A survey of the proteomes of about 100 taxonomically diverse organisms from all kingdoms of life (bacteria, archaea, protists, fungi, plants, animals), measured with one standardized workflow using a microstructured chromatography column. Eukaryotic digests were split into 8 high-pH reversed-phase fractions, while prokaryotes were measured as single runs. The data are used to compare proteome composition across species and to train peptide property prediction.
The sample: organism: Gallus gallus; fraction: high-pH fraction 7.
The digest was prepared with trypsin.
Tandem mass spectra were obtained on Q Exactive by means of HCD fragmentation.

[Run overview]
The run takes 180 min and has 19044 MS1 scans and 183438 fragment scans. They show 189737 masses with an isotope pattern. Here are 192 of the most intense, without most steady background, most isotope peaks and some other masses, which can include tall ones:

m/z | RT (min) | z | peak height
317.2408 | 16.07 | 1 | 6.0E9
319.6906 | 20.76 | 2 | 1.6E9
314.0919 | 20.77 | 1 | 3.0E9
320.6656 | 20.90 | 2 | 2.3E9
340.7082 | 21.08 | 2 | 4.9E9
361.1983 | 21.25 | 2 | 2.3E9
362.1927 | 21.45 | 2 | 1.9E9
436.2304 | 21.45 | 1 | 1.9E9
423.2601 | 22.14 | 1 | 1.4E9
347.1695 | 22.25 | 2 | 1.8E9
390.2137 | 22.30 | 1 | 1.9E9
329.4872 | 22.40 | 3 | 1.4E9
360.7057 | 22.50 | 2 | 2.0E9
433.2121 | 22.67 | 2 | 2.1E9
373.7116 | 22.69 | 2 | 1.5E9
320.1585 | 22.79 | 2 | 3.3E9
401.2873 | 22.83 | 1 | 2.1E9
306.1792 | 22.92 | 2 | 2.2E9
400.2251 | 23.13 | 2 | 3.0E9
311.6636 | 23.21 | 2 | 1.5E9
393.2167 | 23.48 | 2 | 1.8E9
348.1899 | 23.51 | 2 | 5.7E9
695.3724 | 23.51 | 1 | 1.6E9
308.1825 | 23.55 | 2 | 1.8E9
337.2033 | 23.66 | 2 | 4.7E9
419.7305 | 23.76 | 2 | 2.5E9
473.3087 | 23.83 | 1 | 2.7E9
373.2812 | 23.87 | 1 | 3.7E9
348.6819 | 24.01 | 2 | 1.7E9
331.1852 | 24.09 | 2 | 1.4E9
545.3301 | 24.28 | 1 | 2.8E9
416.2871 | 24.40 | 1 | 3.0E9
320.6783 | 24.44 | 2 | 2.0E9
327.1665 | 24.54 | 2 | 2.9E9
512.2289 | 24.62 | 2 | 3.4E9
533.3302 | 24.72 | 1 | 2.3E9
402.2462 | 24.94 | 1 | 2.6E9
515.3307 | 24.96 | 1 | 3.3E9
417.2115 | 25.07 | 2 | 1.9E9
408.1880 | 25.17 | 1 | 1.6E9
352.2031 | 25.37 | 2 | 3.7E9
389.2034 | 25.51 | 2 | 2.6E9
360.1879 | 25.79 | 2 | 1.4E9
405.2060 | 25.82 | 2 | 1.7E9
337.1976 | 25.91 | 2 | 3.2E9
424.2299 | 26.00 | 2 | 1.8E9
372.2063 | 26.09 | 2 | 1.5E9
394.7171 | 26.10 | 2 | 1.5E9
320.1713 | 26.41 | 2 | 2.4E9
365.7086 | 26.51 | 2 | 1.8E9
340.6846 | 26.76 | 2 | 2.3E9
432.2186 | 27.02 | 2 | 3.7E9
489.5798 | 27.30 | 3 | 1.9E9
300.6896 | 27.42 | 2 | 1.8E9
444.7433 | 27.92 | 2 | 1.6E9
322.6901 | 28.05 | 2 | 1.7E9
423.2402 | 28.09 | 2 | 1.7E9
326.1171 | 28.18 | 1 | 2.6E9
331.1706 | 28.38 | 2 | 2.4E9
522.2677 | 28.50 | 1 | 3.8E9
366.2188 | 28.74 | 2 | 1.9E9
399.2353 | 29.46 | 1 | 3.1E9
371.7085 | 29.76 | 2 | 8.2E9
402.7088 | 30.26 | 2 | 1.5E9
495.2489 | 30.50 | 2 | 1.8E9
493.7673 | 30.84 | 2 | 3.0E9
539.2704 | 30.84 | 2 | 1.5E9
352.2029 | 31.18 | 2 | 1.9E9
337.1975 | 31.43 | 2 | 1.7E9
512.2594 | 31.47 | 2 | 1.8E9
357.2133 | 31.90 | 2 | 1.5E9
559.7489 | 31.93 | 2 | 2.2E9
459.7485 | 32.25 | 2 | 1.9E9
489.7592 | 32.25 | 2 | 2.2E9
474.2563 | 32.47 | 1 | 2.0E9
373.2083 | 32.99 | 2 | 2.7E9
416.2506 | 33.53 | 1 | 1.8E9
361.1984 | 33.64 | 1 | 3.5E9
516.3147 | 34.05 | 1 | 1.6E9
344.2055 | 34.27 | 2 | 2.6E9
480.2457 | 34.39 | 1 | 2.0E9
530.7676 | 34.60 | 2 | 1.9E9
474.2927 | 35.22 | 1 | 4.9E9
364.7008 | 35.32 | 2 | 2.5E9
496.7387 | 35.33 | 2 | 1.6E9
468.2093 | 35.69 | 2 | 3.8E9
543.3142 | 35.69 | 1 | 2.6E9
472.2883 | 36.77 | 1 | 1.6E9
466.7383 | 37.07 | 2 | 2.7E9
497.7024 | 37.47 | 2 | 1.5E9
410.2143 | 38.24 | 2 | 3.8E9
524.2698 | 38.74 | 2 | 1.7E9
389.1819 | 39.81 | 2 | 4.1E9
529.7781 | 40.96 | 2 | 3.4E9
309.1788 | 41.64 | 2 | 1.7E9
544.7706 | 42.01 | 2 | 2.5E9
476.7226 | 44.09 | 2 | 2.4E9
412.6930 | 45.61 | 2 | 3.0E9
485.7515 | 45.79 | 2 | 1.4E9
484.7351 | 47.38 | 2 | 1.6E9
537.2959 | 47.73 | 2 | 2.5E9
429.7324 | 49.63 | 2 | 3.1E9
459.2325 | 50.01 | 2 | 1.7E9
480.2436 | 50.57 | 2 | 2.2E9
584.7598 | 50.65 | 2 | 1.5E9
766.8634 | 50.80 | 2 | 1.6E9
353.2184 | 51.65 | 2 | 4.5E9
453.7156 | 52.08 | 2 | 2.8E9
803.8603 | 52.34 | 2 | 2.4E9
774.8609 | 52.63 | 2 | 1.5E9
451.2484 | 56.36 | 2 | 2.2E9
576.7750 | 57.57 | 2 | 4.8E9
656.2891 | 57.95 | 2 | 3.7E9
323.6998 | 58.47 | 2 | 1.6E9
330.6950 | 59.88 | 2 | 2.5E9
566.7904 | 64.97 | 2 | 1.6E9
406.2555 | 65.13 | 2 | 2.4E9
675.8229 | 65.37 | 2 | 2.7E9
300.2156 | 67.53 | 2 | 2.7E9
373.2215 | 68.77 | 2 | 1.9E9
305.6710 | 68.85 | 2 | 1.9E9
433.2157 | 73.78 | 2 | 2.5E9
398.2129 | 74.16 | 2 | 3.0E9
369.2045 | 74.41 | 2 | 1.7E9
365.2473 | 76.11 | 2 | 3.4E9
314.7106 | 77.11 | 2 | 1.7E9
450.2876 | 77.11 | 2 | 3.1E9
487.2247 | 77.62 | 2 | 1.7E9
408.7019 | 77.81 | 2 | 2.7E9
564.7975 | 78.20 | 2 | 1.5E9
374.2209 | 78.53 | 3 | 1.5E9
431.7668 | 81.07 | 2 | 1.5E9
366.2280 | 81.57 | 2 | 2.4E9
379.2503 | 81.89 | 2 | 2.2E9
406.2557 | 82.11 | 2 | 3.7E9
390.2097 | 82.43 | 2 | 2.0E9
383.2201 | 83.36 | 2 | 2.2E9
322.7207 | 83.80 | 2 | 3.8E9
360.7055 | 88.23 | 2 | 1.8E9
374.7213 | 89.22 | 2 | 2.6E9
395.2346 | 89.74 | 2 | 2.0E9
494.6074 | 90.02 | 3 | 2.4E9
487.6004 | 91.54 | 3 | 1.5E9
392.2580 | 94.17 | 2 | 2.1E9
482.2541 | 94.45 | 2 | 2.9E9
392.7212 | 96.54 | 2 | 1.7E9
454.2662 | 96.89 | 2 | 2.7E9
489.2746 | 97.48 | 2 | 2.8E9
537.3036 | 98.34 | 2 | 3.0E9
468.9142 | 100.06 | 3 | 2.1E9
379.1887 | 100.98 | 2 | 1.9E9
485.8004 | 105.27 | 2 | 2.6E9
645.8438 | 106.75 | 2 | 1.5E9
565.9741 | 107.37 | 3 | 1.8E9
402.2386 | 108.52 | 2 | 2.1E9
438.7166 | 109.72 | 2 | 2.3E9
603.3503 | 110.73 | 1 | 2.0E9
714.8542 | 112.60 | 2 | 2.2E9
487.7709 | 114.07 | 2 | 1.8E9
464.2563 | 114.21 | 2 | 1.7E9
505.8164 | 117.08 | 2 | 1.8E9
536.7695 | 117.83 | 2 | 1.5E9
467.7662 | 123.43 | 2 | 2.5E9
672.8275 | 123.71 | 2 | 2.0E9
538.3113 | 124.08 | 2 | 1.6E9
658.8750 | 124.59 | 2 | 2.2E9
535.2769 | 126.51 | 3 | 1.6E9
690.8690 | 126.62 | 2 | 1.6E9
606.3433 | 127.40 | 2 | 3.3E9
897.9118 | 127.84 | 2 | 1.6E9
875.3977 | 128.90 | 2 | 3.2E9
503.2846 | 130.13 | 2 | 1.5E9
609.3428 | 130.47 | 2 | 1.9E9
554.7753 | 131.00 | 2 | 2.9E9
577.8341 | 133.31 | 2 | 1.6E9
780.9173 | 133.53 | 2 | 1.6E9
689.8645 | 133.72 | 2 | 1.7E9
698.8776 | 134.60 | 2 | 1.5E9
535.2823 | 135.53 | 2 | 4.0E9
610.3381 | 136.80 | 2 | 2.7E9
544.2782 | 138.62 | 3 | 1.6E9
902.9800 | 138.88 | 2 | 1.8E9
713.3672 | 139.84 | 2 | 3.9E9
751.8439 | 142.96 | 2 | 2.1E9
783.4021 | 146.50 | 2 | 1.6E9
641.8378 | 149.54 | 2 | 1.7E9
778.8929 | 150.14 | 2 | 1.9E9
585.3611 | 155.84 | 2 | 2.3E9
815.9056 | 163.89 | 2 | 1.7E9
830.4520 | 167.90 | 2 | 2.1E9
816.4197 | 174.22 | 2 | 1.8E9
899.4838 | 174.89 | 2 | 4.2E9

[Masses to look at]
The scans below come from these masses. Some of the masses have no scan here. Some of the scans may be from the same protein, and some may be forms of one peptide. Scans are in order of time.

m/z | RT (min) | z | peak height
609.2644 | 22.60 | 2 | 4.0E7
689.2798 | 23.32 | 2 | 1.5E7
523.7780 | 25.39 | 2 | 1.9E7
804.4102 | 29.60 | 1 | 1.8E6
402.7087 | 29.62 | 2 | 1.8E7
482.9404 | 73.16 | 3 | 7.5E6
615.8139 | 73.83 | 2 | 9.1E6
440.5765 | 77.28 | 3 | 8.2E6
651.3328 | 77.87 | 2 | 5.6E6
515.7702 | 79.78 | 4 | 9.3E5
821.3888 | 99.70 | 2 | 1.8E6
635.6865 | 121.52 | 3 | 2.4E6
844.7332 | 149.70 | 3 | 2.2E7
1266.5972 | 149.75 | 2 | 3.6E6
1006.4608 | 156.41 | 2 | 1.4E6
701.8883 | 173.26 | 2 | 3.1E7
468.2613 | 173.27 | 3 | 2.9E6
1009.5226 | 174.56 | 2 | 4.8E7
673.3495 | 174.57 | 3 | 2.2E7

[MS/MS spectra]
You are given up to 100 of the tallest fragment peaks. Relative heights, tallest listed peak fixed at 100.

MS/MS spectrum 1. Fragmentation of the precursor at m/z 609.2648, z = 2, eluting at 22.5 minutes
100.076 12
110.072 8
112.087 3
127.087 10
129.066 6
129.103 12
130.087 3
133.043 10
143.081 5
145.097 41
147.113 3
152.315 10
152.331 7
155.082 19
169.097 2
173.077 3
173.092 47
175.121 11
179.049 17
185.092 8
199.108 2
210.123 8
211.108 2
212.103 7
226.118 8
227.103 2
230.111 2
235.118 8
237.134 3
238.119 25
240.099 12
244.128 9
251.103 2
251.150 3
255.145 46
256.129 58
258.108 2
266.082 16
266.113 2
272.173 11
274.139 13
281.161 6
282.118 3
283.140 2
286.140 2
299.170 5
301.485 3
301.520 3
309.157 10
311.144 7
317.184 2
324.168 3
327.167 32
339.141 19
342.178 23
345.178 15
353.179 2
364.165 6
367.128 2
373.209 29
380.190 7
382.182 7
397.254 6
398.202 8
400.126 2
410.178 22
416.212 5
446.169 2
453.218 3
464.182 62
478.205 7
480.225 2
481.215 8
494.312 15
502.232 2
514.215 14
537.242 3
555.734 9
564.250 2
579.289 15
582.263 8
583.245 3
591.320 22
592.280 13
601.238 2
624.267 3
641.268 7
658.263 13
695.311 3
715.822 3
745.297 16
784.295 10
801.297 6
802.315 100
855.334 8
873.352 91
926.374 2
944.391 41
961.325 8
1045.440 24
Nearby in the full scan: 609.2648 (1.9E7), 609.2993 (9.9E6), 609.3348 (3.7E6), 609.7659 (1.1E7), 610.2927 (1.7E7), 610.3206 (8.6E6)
Ranked matches:
#1 ATTAAGSGHPTSC(cam) (very strong)
From: Transketolase (TKT, F1P1A5)
Interpreted peaks: Imm-H at 110.072 | int AG at 129.066 | Imm-C(cam) at 133.043 | int AA at 143.081 | a2 at 145.097 | b2-H2O at 155.082 | b2 at 173.092 | y1 at 179.049 | int PT at 199.108 | int TAA-H2O at 226.118 | int HP at 235.118 | int TAA at 244.128 | b3-H2O at 256.129 | y2 at 266.082 | b3 at 274.139 | int SGH at 282.118 | int PTS at 286.140 | a4 at 317.184 | b4-H2O at 327.167 | int GSGH at 339.141 | b4 at 345.178 | y3 at 367.128 | b5-H2O at 398.202 | b5 at 416.212 | y4-H2O at 446.169 | y4 at 464.182 | y11-H2O 2+ at 514.215 | y5 at 601.238 | y6 at 658.263 | y7 at 745.297 | y8 at 802.315 | y9-H2O at 855.334 | y9 at 873.352 | y10-H2O at 926.374 | y10 at 944.391 | y11 at 1045.440

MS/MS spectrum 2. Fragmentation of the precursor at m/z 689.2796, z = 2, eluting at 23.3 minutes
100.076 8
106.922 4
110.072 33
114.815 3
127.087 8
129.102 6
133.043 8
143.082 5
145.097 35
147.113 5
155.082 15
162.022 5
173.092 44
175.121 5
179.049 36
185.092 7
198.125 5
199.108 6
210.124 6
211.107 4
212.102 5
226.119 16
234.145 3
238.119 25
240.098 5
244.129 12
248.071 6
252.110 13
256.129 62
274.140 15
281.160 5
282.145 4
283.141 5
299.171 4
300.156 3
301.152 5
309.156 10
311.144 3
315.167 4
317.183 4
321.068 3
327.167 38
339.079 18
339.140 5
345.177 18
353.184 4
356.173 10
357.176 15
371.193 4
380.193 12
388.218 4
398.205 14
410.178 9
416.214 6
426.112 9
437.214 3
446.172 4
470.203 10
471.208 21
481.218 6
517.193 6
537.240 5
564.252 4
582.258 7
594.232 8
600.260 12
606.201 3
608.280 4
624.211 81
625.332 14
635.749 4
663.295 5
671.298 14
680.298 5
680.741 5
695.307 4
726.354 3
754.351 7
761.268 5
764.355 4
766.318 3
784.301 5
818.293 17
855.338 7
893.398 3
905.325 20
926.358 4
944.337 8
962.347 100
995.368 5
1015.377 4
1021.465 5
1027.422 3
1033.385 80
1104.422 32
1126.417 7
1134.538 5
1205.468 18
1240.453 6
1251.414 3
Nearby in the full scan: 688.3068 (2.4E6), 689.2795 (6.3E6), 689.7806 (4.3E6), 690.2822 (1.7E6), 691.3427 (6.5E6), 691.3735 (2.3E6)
Against scan 1, the neutral mass is about 160.03 Da heavier. Shared peaks include that scan's b2, b3, b4, b5 and y1. Moved by the same mass: that scan's y2 to 426.112 (y3 here), y4 to 624.211 (y5 here), y5 to 761.268 (y6 here), y6 to 818.293 (y7 here), y7 to 905.325 (y8 here).
Ranked matches:
#1 ATTAAGSGHPTSC(cam)C(cam) (very strong)
From: Transketolase (TKT, F1P1A5)
Interpreted peaks: Imm-H at 110.072 | Imm-C(cam) at 133.043 | int AA at 143.082 | a2 at 145.097 | b2-H2O at 155.082 | b2 at 173.092 | y1 at 179.049 | int PT at 199.108 | int TAA-H2O at 226.119 | int TAA at 244.129 | int SC(cam) at 248.071 | b3-H2O at 256.129 | b3 at 274.140 | int TAAG at 301.152 | a4 at 317.183 | y2-H2O at 321.068 | b4-H2O at 327.167 | y2 at 339.079 | int GSGH at 339.140 | b4 at 345.177 | a5 at 388.218 | b5-H2O at 398.205 | b5 at 416.214 | y3 at 426.112 | int PTSC(cam) at 446.172 | y10 2+ at 517.193 | y12-H2O 2+ at 594.232 | b13 2+ at 600.260 | y5-H2O at 606.201 | y5 at 624.211 | a9 at 726.354 | b9 at 754.351 | y6 at 761.268 | y7 at 818.293 | y8 at 905.325 | y9-H2O at 944.337 | y9 at 962.347 | y10-H2O at 1015.377 | b12-H2O at 1021.465 | y10 at 1033.385 | y11 at 1104.422 | y12 at 1205.468

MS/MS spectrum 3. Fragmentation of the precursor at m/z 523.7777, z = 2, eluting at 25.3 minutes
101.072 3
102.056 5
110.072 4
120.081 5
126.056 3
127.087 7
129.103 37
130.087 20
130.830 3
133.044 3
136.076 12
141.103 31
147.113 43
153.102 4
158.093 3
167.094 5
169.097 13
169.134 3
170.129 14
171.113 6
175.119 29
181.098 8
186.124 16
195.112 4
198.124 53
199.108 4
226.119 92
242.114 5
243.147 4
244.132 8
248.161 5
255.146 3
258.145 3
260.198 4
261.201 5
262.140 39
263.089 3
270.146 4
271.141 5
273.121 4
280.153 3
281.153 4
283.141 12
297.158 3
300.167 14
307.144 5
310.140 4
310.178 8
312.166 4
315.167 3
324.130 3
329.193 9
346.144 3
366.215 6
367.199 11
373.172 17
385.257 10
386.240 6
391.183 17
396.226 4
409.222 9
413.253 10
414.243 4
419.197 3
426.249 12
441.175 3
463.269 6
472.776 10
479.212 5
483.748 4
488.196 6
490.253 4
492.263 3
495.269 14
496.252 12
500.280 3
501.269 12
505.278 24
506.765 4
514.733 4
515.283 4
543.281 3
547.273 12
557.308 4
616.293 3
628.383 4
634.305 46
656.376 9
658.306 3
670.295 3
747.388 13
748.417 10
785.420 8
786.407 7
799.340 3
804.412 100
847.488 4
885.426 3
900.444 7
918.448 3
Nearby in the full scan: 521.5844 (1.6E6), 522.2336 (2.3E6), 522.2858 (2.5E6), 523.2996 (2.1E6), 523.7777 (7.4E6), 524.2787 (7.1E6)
Ranked matches:
#1 GK(cam)GISGVEDK (moderate)
From: Transketolase (TKT, F1P1A5), if the peptide is right
Interpreted peaks: Imm-E at 102.056 | y1-H2O at 129.103 | y1-NH3 at 130.087 | y1 at 147.113 | int GI at 171.113 | b2-NH3 at 226.119 | b2 at 243.147 | y2-H2O at 244.132 | int GIS at 258.145 | y2 at 262.140 | b3-NH3 at 283.141 | b3 at 300.167 | int GISG at 315.167 | y3-H2O at 373.172 | a4 at 385.257 | y3 at 391.183 | b4-NH3 at 396.226 | b4 at 413.253 | y4 at 490.253 | y9 2+ at 495.269 | b5 at 500.280 | y5 at 547.273 | b6 at 557.308 | y6-H2O at 616.293 | a7 at 628.383 | y6 at 634.305 | b7 at 656.376 | y7 at 747.388 | b8 at 785.420 | y8-H2O at 786.407 | y8 at 804.412 | b9 at 900.444

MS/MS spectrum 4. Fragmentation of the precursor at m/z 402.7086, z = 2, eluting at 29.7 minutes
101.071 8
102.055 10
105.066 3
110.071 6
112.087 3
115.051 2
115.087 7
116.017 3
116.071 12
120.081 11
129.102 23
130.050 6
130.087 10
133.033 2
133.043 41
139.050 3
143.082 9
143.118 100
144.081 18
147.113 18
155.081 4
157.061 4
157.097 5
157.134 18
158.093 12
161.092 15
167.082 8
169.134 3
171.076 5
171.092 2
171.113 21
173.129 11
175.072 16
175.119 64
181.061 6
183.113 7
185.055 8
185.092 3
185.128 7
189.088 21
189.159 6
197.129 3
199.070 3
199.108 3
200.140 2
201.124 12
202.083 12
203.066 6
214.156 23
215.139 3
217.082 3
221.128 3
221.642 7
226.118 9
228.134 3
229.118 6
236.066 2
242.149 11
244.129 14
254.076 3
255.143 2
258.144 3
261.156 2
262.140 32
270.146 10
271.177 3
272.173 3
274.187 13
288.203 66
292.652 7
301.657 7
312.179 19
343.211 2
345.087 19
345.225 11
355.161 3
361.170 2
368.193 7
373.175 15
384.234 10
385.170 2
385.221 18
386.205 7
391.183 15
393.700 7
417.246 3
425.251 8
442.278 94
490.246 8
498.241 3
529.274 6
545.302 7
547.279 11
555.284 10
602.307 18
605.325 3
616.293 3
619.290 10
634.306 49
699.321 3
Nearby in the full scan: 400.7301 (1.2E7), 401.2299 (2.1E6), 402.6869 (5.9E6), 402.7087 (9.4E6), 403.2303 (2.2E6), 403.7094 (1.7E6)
Ranked matches:
#1 GISGVEDK (very strong)
From: Transketolase (TKT, F1P1A5)
Interpreted peaks: Imm-E at 102.055 | y1-H2O at 129.102 | y1-NH3 at 130.087 | a2 at 143.118 | y1 at 147.113 | b2 at 171.113 | y2-H2O at 244.129 | b3 at 258.144 | y2 at 262.140 | y3-H2O at 373.175 | y3 at 391.183 | p-H2O 2+ at 393.700 | y4 at 490.246 | y5 at 547.279 | y6-H2O at 616.293 | y6 at 634.306

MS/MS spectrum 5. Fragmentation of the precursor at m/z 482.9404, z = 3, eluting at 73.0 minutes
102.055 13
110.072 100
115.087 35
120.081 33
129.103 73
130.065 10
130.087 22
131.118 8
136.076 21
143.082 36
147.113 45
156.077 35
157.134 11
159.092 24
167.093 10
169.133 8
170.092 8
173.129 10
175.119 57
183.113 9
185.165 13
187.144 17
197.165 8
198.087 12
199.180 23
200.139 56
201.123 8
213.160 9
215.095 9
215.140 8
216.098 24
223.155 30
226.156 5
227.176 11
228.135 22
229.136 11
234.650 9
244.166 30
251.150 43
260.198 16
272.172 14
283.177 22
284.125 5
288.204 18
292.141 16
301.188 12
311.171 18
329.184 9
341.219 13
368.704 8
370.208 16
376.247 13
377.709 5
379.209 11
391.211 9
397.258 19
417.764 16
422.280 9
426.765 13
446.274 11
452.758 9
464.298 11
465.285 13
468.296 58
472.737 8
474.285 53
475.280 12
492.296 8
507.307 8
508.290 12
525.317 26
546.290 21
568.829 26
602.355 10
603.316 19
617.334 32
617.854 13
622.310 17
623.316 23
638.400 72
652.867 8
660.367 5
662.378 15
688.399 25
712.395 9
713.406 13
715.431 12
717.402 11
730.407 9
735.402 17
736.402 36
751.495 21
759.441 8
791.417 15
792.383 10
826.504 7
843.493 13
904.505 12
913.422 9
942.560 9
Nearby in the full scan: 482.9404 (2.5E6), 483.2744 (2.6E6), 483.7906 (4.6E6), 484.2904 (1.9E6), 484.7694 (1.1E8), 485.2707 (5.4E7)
Ranked matches:
#1 KIDSVLEGHPVPR (strong)
#2 KIDSVLEHGPVPR (very weak)
The peaks leave doubt about the order of one residue pair.
From: Transketolase (TKT, F1P1A5)
Interpreted peaks under the best match: Imm-E at 102.055 | Imm-H at 110.072 | y1 at 175.119 | y4 2+ at 234.650 | y2 at 272.172 | y8 2+ at 452.758 | y4 at 468.296 | y11 2+ at 603.316 | y6 at 662.378 | y7 at 791.417 | y8 at 904.505

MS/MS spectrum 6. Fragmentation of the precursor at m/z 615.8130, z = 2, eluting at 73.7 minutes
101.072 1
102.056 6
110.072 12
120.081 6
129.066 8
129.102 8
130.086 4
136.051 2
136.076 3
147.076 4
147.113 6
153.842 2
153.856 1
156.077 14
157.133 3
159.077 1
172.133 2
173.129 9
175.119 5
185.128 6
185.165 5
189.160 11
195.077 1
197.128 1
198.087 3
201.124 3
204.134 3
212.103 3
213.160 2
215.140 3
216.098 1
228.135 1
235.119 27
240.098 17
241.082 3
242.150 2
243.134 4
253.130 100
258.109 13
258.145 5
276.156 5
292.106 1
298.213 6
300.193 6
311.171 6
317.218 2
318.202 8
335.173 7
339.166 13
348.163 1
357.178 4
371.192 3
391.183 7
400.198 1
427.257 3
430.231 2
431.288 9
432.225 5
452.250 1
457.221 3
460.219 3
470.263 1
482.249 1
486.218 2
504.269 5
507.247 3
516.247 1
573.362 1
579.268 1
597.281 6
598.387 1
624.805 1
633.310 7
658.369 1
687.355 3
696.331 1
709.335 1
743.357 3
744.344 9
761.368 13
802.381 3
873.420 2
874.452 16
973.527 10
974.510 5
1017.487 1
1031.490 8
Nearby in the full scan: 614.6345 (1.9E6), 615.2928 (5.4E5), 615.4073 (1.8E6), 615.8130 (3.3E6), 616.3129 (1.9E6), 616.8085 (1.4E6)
Ranked matches:
#1 EQVIQEIDEK (very strong)
From: Transketolase (TKT, F1P1A5)
Interpreted peaks: Imm-Q at 101.072 | a1 at 102.056 | y1-H2O at 129.102 | y1-NH3 at 130.086 | y1 at 147.113 | b2-H2O at 240.098 | b2-NH3 at 241.082 | b2 at 258.109 | y2-H2O at 258.145 | y2 at 276.156 | b3-H2O at 339.166 | b3 at 357.178 | int IQE at 371.192 | y3 at 391.183 | b4-H2O at 452.250 | b4 at 470.263 | int QEID at 486.218 | y4 at 504.269 | y5 at 633.310 | y6-H2O at 743.357 | y6-NH3 at 744.344 | y6 at 761.368 | y7 at 874.452 | y8 at 973.527

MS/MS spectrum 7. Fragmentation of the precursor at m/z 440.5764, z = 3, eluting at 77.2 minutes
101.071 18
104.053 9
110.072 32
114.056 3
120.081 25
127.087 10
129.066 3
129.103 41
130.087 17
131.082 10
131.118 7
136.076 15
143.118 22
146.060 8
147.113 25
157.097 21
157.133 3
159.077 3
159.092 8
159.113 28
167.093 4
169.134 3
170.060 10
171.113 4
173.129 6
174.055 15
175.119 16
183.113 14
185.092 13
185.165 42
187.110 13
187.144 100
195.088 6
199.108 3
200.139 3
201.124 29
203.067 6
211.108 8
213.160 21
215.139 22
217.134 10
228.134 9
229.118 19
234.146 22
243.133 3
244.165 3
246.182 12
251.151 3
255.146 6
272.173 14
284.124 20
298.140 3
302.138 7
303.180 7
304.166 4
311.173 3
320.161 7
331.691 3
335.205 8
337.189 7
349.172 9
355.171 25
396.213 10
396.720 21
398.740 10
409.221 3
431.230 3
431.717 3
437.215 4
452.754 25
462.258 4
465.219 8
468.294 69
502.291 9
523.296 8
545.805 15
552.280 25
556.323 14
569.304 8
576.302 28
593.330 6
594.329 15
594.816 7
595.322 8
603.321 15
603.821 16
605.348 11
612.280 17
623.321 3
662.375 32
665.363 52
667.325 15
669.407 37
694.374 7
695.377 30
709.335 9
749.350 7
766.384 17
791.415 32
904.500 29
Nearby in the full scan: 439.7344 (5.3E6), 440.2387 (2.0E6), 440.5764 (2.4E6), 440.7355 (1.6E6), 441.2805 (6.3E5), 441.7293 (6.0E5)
Ranked matches:
#1 IDSVLEGHPVPR via the M+1 peak (very strong)
From: Transketolase (TKT, F1P1A5)
Interpreted peaks: Imm-H at 110.072 | y1 at 175.119 | a2 at 201.124 | b2-H2O at 211.108 | b2 at 229.118 | y2-NH3 at 255.146 | y2 at 272.173 | b3-H2O at 298.140 | y5 2+ at 303.180 | y6 2+ at 331.691 | y7 2+ at 396.213 | int LEGH at 437.215 | y8 2+ at 452.754 | y4 at 468.294 | y9 2+ at 502.291 | y10 2+ at 545.805 | y11 2+ at 603.321 | y11 2+ iso1 at 603.821 | y5 at 605.348 | y6 at 662.375 | y7 at 791.415 | y8 at 904.500

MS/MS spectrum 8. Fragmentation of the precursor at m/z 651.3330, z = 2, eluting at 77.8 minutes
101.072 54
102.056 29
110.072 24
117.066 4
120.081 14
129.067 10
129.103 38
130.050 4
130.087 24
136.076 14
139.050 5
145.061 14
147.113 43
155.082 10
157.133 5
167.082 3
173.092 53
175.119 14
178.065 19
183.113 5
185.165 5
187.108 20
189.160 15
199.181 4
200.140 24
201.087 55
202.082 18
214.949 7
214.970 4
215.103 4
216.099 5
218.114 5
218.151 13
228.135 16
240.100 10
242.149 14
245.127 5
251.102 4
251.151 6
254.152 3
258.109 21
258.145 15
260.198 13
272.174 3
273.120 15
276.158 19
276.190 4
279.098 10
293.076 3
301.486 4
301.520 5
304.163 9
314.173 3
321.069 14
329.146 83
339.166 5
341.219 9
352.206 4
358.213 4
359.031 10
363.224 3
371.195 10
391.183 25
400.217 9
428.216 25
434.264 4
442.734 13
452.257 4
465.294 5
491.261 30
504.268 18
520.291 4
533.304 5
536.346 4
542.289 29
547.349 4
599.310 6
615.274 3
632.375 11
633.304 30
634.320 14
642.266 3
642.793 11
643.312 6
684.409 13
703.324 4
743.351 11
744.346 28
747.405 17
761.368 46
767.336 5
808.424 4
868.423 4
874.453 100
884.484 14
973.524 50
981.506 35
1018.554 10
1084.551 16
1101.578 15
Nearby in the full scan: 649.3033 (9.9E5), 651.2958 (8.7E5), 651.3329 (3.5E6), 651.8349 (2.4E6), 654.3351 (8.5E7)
Against scan 6, the neutral mass is about 71.04 Da heavier. Recurring here: scan 6's y1, y2, y3, y4, y5, y6, y7 and y8. Shifted by that mass: that scan's b2 to 329.146 (b3 here), b3 to 428.216 (b4 here).
Ranked matches:
#1 AEQVIQEIDEK (very strong)
From: Transketolase (TKT, F1P1A5)
Interpreted peaks: Imm-Q at 101.072 | Imm-E at 102.056 | y1-H2O at 129.103 | y1-NH3 at 130.087 | y1 at 147.113 | a2 at 173.092 | int QV-CO at 200.140 | b2 at 201.087 | int QV at 228.135 | int EQ-H2O at 240.100 | int IQ at 242.149 | int EQ at 258.109 | y2-H2O at 258.145 | y2 at 276.158 | b3 at 329.146 | int QVI at 341.219 | int IQE at 371.195 | y3 at 391.183 | a4 at 400.217 | b4 at 428.216 | y4 at 504.268 | y9-H2O 2+ at 542.289 | y5 at 633.304 | y6-H2O at 743.351 | y6-NH3 at 744.346 | y6 at 761.368 | y7 at 874.453 | y8 at 973.524 | y9-NH3 at 1084.551 | y9 at 1101.578

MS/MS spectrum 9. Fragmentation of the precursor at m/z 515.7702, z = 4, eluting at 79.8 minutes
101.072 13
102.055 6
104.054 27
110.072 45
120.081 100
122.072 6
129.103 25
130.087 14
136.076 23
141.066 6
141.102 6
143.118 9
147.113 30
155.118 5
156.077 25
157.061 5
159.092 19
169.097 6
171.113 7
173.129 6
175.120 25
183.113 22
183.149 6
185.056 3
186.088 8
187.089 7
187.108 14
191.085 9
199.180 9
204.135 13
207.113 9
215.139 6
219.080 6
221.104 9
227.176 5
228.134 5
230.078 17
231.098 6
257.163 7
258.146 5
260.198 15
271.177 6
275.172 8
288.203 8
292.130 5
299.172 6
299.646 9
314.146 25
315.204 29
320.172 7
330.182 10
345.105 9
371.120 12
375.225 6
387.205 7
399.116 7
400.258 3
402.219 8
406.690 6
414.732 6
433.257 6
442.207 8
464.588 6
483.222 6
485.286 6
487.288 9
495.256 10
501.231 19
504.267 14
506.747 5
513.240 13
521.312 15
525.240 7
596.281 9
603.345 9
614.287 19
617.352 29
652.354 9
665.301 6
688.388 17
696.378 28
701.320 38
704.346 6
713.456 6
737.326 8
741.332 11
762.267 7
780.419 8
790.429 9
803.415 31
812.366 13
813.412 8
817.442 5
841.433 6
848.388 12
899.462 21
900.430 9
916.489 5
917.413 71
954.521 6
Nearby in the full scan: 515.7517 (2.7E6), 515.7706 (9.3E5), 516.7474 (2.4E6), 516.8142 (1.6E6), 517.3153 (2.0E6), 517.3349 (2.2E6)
Ranked matches:
#1 LGQSDPAPLQHHVEIYQK (strong)
From: Transketolase (TKT, F1P1A5)
Interpreted peaks: Imm-Q at 101.072 | Imm-E at 102.055 | Imm-H at 110.072 | y1-H2O at 129.103 | y1-NH3 at 130.087 | Imm-Y at 136.076 | a2 at 143.118 | y1 at 147.113 | b2 at 171.113 | y2-H2O at 257.163 | y2-NH3 at 258.146 | a3 at 271.177 | y2 at 275.172 | b3 at 299.172 | y11 3+ at 464.588 | b5-H2O at 483.222 | b5 at 501.231 | y11 2+ at 696.378 | y13 2+ at 780.419 | y7-NH3 at 899.462 | y7 at 916.489

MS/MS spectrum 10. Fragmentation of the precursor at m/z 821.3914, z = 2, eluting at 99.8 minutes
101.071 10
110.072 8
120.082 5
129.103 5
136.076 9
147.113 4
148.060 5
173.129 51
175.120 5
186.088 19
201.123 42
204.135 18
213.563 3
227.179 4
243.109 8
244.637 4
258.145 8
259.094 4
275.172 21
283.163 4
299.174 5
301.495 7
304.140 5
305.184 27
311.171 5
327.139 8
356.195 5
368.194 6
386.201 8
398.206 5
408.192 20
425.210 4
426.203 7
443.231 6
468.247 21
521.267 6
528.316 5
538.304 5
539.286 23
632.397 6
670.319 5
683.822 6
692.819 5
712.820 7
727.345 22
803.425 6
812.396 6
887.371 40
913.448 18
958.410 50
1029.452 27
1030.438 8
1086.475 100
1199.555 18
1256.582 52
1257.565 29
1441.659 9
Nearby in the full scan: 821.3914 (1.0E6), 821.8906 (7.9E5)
Ranked matches:
#1 SLGQGLGAAC(cam)GMAYTGK (very strong)
From: Transketolase (TKT, F1P1A5) (or a close relative)
Interpreted peaks: Imm-Q at 101.071 | y1-H2O at 129.103 | Imm-Y at 136.076 | y1 at 147.113 | a2 at 173.129 | int GQ at 186.088 | b2 at 201.123 | y2 at 204.135 | int GQG at 243.109 | b3 at 258.145 | int LGQ at 299.174 | y3 at 305.184 | int LGQG at 356.195 | b4-H2O at 368.194 | b4 at 386.201 | b5-H2O at 425.210 | b5-NH3 at 426.203 | b5 at 443.231 | y4 at 468.247 | y5-H2O at 521.267 | b6-H2O at 538.304 | y5 at 539.286 | y6 at 670.319 | y14-H2O 2+ at 683.822 | y14 2+ at 692.819 | y15-NH3 2+ at 712.820 | y7 at 727.345 | p-H2O 2+ at 812.396 | y8 at 887.371 | y9 at 958.410 | y10 at 1029.452 | y11 at 1086.475 | y12 at 1199.555 | y13 at 1256.582 | y15 at 1441.659

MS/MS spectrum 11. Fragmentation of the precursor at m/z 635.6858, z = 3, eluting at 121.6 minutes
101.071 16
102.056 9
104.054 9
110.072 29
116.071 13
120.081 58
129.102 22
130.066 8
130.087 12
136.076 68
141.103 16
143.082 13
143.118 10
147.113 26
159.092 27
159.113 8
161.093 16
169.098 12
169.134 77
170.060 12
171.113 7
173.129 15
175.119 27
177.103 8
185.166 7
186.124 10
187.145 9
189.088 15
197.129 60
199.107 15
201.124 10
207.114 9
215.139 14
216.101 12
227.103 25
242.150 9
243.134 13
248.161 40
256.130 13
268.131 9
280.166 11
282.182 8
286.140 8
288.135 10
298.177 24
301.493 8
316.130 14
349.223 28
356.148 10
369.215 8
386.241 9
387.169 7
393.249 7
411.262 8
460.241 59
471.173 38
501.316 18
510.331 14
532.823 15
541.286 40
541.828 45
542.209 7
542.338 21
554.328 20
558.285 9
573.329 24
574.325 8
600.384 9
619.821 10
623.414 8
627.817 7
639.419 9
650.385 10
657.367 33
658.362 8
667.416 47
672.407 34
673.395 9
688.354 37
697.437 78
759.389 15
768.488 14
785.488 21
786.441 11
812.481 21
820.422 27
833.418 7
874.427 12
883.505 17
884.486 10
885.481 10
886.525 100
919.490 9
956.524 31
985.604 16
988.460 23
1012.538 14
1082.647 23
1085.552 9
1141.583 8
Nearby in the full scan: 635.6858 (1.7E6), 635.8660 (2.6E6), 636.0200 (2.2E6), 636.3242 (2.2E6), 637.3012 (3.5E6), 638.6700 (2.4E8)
Ranked matches:
#1 K(cam)LSPALPEEDAPVVNIR (moderate)
#2 (cam)-KLSPALPEEDAPVVNIR (very weak)
The fragments leave the site open.
From: Transketolase (TKT, F1P1A5)
Interpreted peaks under the best match: Imm-E at 102.056 | b2-H2O 2+ at 141.103 | y1 at 175.119 | b4 2+ at 242.150 | b2-NH3 at 282.182 | y6 2+ at 349.223 | b3-NH3 at 369.215 | b3 at 386.241 | y4 at 501.316 | b5 at 554.328 | y5 at 600.384 | y11 2+ at 619.821 | a6 at 639.419 | b6-NH3 at 650.385 | b6 at 667.416 | y6 at 697.437 | y8 at 883.505 | y9 at 1012.538 | y10 at 1141.583

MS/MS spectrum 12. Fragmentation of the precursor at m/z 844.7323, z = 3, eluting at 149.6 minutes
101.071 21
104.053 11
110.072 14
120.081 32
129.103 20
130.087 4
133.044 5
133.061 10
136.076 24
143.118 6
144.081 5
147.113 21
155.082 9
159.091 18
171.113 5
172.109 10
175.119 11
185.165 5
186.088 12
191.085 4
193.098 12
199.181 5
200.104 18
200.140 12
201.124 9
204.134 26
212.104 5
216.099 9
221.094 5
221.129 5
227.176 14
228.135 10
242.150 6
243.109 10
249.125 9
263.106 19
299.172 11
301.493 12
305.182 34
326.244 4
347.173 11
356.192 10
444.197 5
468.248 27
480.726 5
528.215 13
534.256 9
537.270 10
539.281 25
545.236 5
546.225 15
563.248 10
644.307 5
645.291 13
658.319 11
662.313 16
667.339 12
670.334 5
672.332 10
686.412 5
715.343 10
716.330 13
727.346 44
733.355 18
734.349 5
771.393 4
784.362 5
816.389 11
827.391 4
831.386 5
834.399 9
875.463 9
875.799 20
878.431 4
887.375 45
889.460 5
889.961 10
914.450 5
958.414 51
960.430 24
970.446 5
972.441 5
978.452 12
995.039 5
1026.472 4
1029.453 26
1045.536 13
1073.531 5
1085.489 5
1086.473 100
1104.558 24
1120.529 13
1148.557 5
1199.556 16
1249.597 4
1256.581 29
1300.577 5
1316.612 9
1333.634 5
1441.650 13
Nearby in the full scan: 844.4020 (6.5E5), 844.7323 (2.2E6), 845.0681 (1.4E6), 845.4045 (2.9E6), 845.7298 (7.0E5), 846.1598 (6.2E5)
Relative to scan 10, this peptide measures about 890.41 Da heavier. The peaks in common include that scan's y7, y8, y9, y10, y11, y12, y13 and y15. Shifted by that mass: that scan's b3 to 1148.557 (b12 here), b5 to 1333.634 (b14 here).
Ranked matches:
#1 QAFTDVATGSLGQGLGAAC(cam)GMAYTGK (very strong)
From: Transketolase (TKT, F1P1A5)
Interpreted peaks: a1 at 101.071 | Imm-M at 104.053 | Imm-F at 120.081 | y1-H2O at 129.103 | y1-NH3 at 130.087 | Imm-C(cam) at 133.044 | Imm-Y at 136.076 | int VA-CO at 143.118 | y1 at 147.113 | int VA at 171.113 | a2 at 172.109 | int GQ at 186.088 | b2 at 200.104 | int SL at 201.124 | y2 at 204.134 | int FT-CO at 221.129 | int GLG at 228.135 | int LGA at 242.150 | int GQG at 243.109 | int FT at 249.125 | int LGQ at 299.172 | y3 at 305.182 | b3 at 347.173 | int LGQG at 356.192 | y8 2+ at 444.197 | y4 at 468.248 | y5 at 539.281 | b5-H2O at 545.236 | b5-NH3 at 546.225 | b5 at 563.248 | b6-H2O at 644.307 | b6-NH3 at 645.291 | b6 at 662.313 | y6 at 670.334 | b7-H2O at 715.343 | b7-NH3 at 716.330 | y7 at 727.346 | b7 at 733.355 | b8-H2O at 816.389 | b8 at 834.399 | y8 at 887.375 | y9 at 958.414 | b10-H2O at 960.430 | b10 at 978.452 | y10 at 1029.453 | b11-H2O at 1073.531 | y11 at 1086.473 | b12 at 1148.557 | y12 at 1199.556 | y13 at 1256.581 | b14-NH3 at 1316.612 | b14 at 1333.634 | y15 at 1441.650

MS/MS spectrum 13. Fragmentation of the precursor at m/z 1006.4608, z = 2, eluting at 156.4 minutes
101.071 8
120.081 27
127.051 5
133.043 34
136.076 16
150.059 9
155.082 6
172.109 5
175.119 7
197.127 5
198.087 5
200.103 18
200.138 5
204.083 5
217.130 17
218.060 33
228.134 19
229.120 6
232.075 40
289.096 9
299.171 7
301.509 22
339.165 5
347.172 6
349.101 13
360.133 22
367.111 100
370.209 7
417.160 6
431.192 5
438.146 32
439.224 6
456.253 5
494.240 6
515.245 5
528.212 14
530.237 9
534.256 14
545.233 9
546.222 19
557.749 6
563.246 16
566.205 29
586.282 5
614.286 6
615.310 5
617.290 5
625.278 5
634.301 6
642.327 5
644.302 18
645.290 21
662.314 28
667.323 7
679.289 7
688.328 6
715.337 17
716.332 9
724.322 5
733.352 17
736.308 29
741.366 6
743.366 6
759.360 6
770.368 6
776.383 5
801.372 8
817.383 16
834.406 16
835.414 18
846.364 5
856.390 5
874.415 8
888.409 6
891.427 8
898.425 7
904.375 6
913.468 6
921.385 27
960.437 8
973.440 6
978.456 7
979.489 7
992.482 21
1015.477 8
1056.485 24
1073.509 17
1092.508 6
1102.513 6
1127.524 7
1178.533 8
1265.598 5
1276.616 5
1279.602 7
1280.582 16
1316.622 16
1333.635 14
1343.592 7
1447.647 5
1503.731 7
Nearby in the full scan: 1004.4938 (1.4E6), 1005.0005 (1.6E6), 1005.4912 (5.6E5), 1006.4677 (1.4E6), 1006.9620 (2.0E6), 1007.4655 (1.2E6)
Compared with scan 12, this peptide measures about 520.27 Da lighter. Recurring here: scan 12's b2, b3, b5, b6, b7, b8, b10 and b14. Moved by the same mass: that scan's y8 to 367.111 (y3 here), y9 to 438.146 (y4 here), y11 to 566.205 (y6 here), y12 to 679.289 (y7 here), y13 to 736.308 (y8 here).
Ranked matches:
#1 QAFTDVATGSLGQGLGAAC(cam)GM (very strong)
From: Transketolase (TKT, F1P1A5)
Interpreted peaks: a1 at 101.071 | Imm-F at 120.081 | Imm-C(cam) at 133.043 | y1 at 150.059 | a2 at 172.109 | b2 at 200.103 | int C(cam)G at 218.060 | int GLG at 228.134 | int AC(cam) at 232.075 | int AC(cam)G at 289.096 | int LGQ at 299.171 | b3 at 347.172 | y3-H2O at 349.101 | int GAAC(cam) at 360.133 | y3 at 367.111 | b4-NH3 at 431.192 | y4 at 438.146 | b5-H2O at 545.233 | b5-NH3 at 546.222 | b5 at 563.246 | y6 at 566.205 | b6-H2O at 644.302 | b6-NH3 at 645.290 | b6 at 662.314 | y7 at 679.289 | b7-H2O at 715.337 | b7-NH3 at 716.332 | b7 at 733.352 | y8 at 736.308 | b8-NH3 at 817.383 | b8 at 834.406 | b9 at 891.427 | y10-NH3 at 904.375 | y10 at 921.385 | b10-H2O at 960.437 | b10 at 978.456 | b11-H2O at 1073.509 | y13 at 1178.533 | b13 at 1276.616 | b14-NH3 at 1316.622 | b14 at 1333.635 | b16 at 1503.731

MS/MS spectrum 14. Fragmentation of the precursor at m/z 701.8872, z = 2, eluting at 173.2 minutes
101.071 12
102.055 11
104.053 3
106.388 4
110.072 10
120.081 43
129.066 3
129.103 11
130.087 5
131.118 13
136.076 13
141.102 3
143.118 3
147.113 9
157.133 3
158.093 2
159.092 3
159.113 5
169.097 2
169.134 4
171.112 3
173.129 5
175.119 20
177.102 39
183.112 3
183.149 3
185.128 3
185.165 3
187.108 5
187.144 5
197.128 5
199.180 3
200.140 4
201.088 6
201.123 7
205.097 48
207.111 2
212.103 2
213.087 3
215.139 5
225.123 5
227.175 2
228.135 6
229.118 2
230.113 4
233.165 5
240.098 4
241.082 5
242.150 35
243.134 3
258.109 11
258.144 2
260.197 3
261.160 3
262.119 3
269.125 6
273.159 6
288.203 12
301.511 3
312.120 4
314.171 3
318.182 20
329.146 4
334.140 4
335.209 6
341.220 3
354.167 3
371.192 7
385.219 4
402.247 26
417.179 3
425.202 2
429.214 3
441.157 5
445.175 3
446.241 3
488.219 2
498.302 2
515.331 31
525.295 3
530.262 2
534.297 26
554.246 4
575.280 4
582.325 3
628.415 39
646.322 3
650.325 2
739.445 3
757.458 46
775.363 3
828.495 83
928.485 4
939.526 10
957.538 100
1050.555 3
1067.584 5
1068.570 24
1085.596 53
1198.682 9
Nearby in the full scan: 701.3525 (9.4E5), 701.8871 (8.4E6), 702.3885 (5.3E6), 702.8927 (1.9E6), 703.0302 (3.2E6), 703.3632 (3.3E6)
Ranked matches:
#1 GFLQEAELLNLR (very strong)
From: Transketolase (TKT, F1P1A5)
Interpreted peaks: Imm-Q at 101.071 | Imm-E at 102.055 | Imm-F at 120.081 | y1-NH3 at 158.093 | y1 at 175.119 | a2 at 177.102 | int LL-CO at 199.180 | int LN-CO at 200.140 | int EA at 201.088 | b2 at 205.097 | int EL-CO at 215.139 | int EL-H2O at 225.123 | int LL at 227.175 | int LN at 228.135 | int QE-CO at 230.113 | int FL-CO at 233.165 | int QE-H2O at 240.098 | int LQ at 242.150 | int EL at 243.134 | int QE at 258.109 | int FL at 261.160 | y2 at 288.203 | int AEL at 314.171 | b3 at 318.182 | int QEA at 329.146 | int LLN at 341.220 | int LQE at 371.192 | y3-NH3 at 385.219 | y3 at 402.247 | b4-NH3 at 429.214 | b4 at 446.241 | y4-NH3 at 498.302 | y4 at 515.331 | y9-H2O 2+ at 534.297 | b5 at 575.280 | y5 at 628.415 | b6 at 646.322 | y6-H2O at 739.445 | y6 at 757.458 | b7 at 775.363 | y7 at 828.495 | y8-H2O at 939.526 | y8 at 957.538 | y9-H2O at 1067.584 | y9-NH3 at 1068.570 | y9 at 1085.596 | y10 at 1198.682

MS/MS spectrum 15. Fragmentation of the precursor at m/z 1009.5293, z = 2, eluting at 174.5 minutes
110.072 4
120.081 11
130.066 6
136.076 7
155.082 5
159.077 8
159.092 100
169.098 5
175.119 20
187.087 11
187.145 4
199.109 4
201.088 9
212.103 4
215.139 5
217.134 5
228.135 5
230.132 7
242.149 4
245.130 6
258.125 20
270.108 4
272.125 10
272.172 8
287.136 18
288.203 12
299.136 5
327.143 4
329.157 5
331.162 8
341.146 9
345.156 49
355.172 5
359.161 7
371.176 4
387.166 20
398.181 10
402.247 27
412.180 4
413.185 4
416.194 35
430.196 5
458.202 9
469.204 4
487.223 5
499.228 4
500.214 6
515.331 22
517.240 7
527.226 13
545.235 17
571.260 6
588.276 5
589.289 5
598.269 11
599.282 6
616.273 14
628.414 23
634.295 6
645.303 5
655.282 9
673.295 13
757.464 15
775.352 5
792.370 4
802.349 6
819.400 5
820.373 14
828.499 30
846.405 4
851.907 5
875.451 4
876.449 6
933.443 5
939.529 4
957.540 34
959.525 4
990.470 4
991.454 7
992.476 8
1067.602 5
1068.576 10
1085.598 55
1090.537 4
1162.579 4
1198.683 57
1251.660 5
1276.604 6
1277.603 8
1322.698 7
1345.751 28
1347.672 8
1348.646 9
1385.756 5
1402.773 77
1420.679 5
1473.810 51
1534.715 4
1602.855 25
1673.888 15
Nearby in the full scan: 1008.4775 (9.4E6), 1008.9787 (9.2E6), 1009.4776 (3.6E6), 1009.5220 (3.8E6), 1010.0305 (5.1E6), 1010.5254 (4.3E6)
Against scan 14, this peptide measures about 615.28 Da heavier. Recurring here: scan 14's y3, y4, y5, y6, y7, y8, y9 and y10. Shifted by that mass: scan 14's b2 to 820.373 (b8 here).
Ranked matches:
#1 SAWAEAGFLQEAELLNLR (strong)
From: Transketolase (TKT, F1P1A5)
Interpreted peaks: Imm-F at 120.081 | b2 at 159.077 | Imm-W at 159.092 | y1 at 175.119 | int AE at 201.088 | int LN at 228.135 | int LQ at 242.149 | int AW at 258.125 | int AEA at 272.125 | y2 at 288.203 | b3-H2O at 327.143 | b3 at 345.156 | int WAE at 387.166 | b4-H2O at 398.181 | y3 at 402.247 | b4 at 416.194 | int AWAE at 458.202 | y4 at 515.331 | a5 at 517.240 | b5-H2O at 527.226 | b5 at 545.235 | a6 at 588.276 | b6-H2O at 598.269 | b6 at 616.273 | y5 at 628.414 | a7 at 645.303 | b7-H2O at 655.282 | b7 at 673.295 | y6 at 757.464 | a8 at 792.370 | b8-H2O at 802.349 | b8 at 820.373 | y7 at 828.499 | b9 at 933.443 | y8-H2O at 939.529 | y8 at 957.540 | y9-NH3 at 1068.576 | y9 at 1085.598 | y10 at 1198.683 | y11 at 1345.751 | y12-NH3 at 1385.756 | y12 at 1402.773 | y13 at 1473.810 | y14 at 1602.855 | y15 at 1673.888

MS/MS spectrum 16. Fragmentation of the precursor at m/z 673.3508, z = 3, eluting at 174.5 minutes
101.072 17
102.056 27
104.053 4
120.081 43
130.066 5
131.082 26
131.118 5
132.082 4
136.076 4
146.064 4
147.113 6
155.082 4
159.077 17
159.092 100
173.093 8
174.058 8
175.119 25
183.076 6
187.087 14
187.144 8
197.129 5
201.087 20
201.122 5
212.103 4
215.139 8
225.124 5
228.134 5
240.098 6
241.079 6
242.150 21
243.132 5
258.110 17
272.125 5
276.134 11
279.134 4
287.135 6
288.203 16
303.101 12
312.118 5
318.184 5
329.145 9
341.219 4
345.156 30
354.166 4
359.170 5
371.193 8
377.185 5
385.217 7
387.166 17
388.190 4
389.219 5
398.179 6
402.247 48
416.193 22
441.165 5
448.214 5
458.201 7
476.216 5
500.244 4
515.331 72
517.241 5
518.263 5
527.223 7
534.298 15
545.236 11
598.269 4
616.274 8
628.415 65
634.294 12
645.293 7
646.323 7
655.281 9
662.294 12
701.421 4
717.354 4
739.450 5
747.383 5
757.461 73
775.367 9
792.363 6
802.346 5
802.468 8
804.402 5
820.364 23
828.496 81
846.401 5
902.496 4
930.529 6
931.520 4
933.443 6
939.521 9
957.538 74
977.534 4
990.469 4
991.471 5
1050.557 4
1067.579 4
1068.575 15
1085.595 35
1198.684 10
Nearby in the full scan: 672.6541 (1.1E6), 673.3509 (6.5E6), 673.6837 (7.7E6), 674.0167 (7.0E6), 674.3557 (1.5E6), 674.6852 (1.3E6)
The same neutral mass as scan 15, in a different charge state and at about the same time. The peaks in common include scan 15's y3, y4, y5, y6, y7, y8, y9 and y10.
Ranked matches:
#1 SAWAEAGFLQEAELLNLR (very strong)
From: Transketolase (TKT, F1P1A5)
Interpreted peaks: Imm-Q at 101.072 | Imm-E at 102.056 | Imm-F at 120.081 | a2 at 131.082 | b2 at 159.077 | Imm-W at 159.092 | int AE-CO at 173.093 | y1 at 175.119 | int AE-H2O at 183.076 | int AE at 201.087 | int LN at 228.134 | int QE-H2O at 240.098 | int LQ at 242.150 | int QE at 258.110 | int AEA at 272.125 | int AGF at 276.134 | y2 at 288.203 | int GFL at 318.184 | int QEA at 329.145 | int LLN at 341.219 | b3 at 345.156 | int LQE at 371.193 | y3-NH3 at 385.217 | int WAE at 387.166 | int FLQ at 389.219 | b4-H2O at 398.179 | y3 at 402.247 | b4 at 416.193 | int AWAE at 458.201 | y4 at 515.331 | a5 at 517.241 | int FLQE at 518.263 | b5-H2O at 527.223 | y9-H2O 2+ at 534.298 | b5 at 545.236 | b6-H2O at 598.269 | b6 at 616.274 | y5 at 628.415 | b7-H2O at 655.281 | y6-H2O at 739.450 | y6 at 757.461 | a8 at 792.363 | b8-H2O at 802.346 | b8 at 820.364 | y7 at 828.496 | b9 at 933.443 | y8-H2O at 939.521 | y8 at 957.538 | y9-H2O at 1067.579 | y9-NH3 at 1068.575 | y9 at 1085.595 | y10 at 1198.684

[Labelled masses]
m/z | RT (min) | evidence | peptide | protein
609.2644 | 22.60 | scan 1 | ATTAAGSGHPTSC(cam) | TKT
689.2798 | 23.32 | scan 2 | ATTAAGSGHPTSC(cam)C(cam) | TKT
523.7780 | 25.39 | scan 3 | GK(cam)GISGVEDK (uncertain) | TKT, if the peptide is right
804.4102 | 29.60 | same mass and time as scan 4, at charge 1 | GISGVEDK | TKT
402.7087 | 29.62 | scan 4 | GISGVEDK | TKT
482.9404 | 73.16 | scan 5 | KIDSVLEGHPVPR | TKT
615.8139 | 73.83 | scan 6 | EQVIQEIDEK | TKT
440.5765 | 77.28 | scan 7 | IDSVLEGHPVPR via the M+1 peak | TKT
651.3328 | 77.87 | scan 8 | AEQVIQEIDEK | TKT
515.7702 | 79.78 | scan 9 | LGQSDPAPLQHHVEIYQK | TKT
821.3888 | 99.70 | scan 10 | SLGQGLGAAC(cam)GMAYTGK | TKT (or a close relative)
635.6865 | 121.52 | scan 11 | K(cam)LSPALPEEDAPVVNIR (site uncertain) | TKT
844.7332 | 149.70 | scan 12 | QAFTDVATGSLGQGLGAAC(cam)GMAYTGK | TKT
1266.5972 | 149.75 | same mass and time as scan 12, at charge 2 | QAFTDVATGSLGQGLGAAC(cam)GMAYTGK | TKT
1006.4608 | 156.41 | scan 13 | QAFTDVATGSLGQGLGAAC(cam)GM | TKT
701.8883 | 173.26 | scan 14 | GFLQEAELLNLR | TKT
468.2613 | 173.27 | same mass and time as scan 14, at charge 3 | GFLQEAELLNLR | TKT
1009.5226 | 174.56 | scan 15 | SAWAEAGFLQEAELLNLR | TKT
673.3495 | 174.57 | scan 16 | SAWAEAGFLQEAELLNLR | TKT

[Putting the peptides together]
- Scans 1, 2, 4, 5, 6, 7, 8, 9, 10, 11, 12, 13, 14, 15 and 16: 14 peptides of Transketolase (TKT, F1P1A5). These scans cover residues 29-42, 84-140, 187-204, 247-254, 267-277 and 283-299 of its 627 residues. 1 of the peptides could also come from a close relative. Scan 3 may belong here too.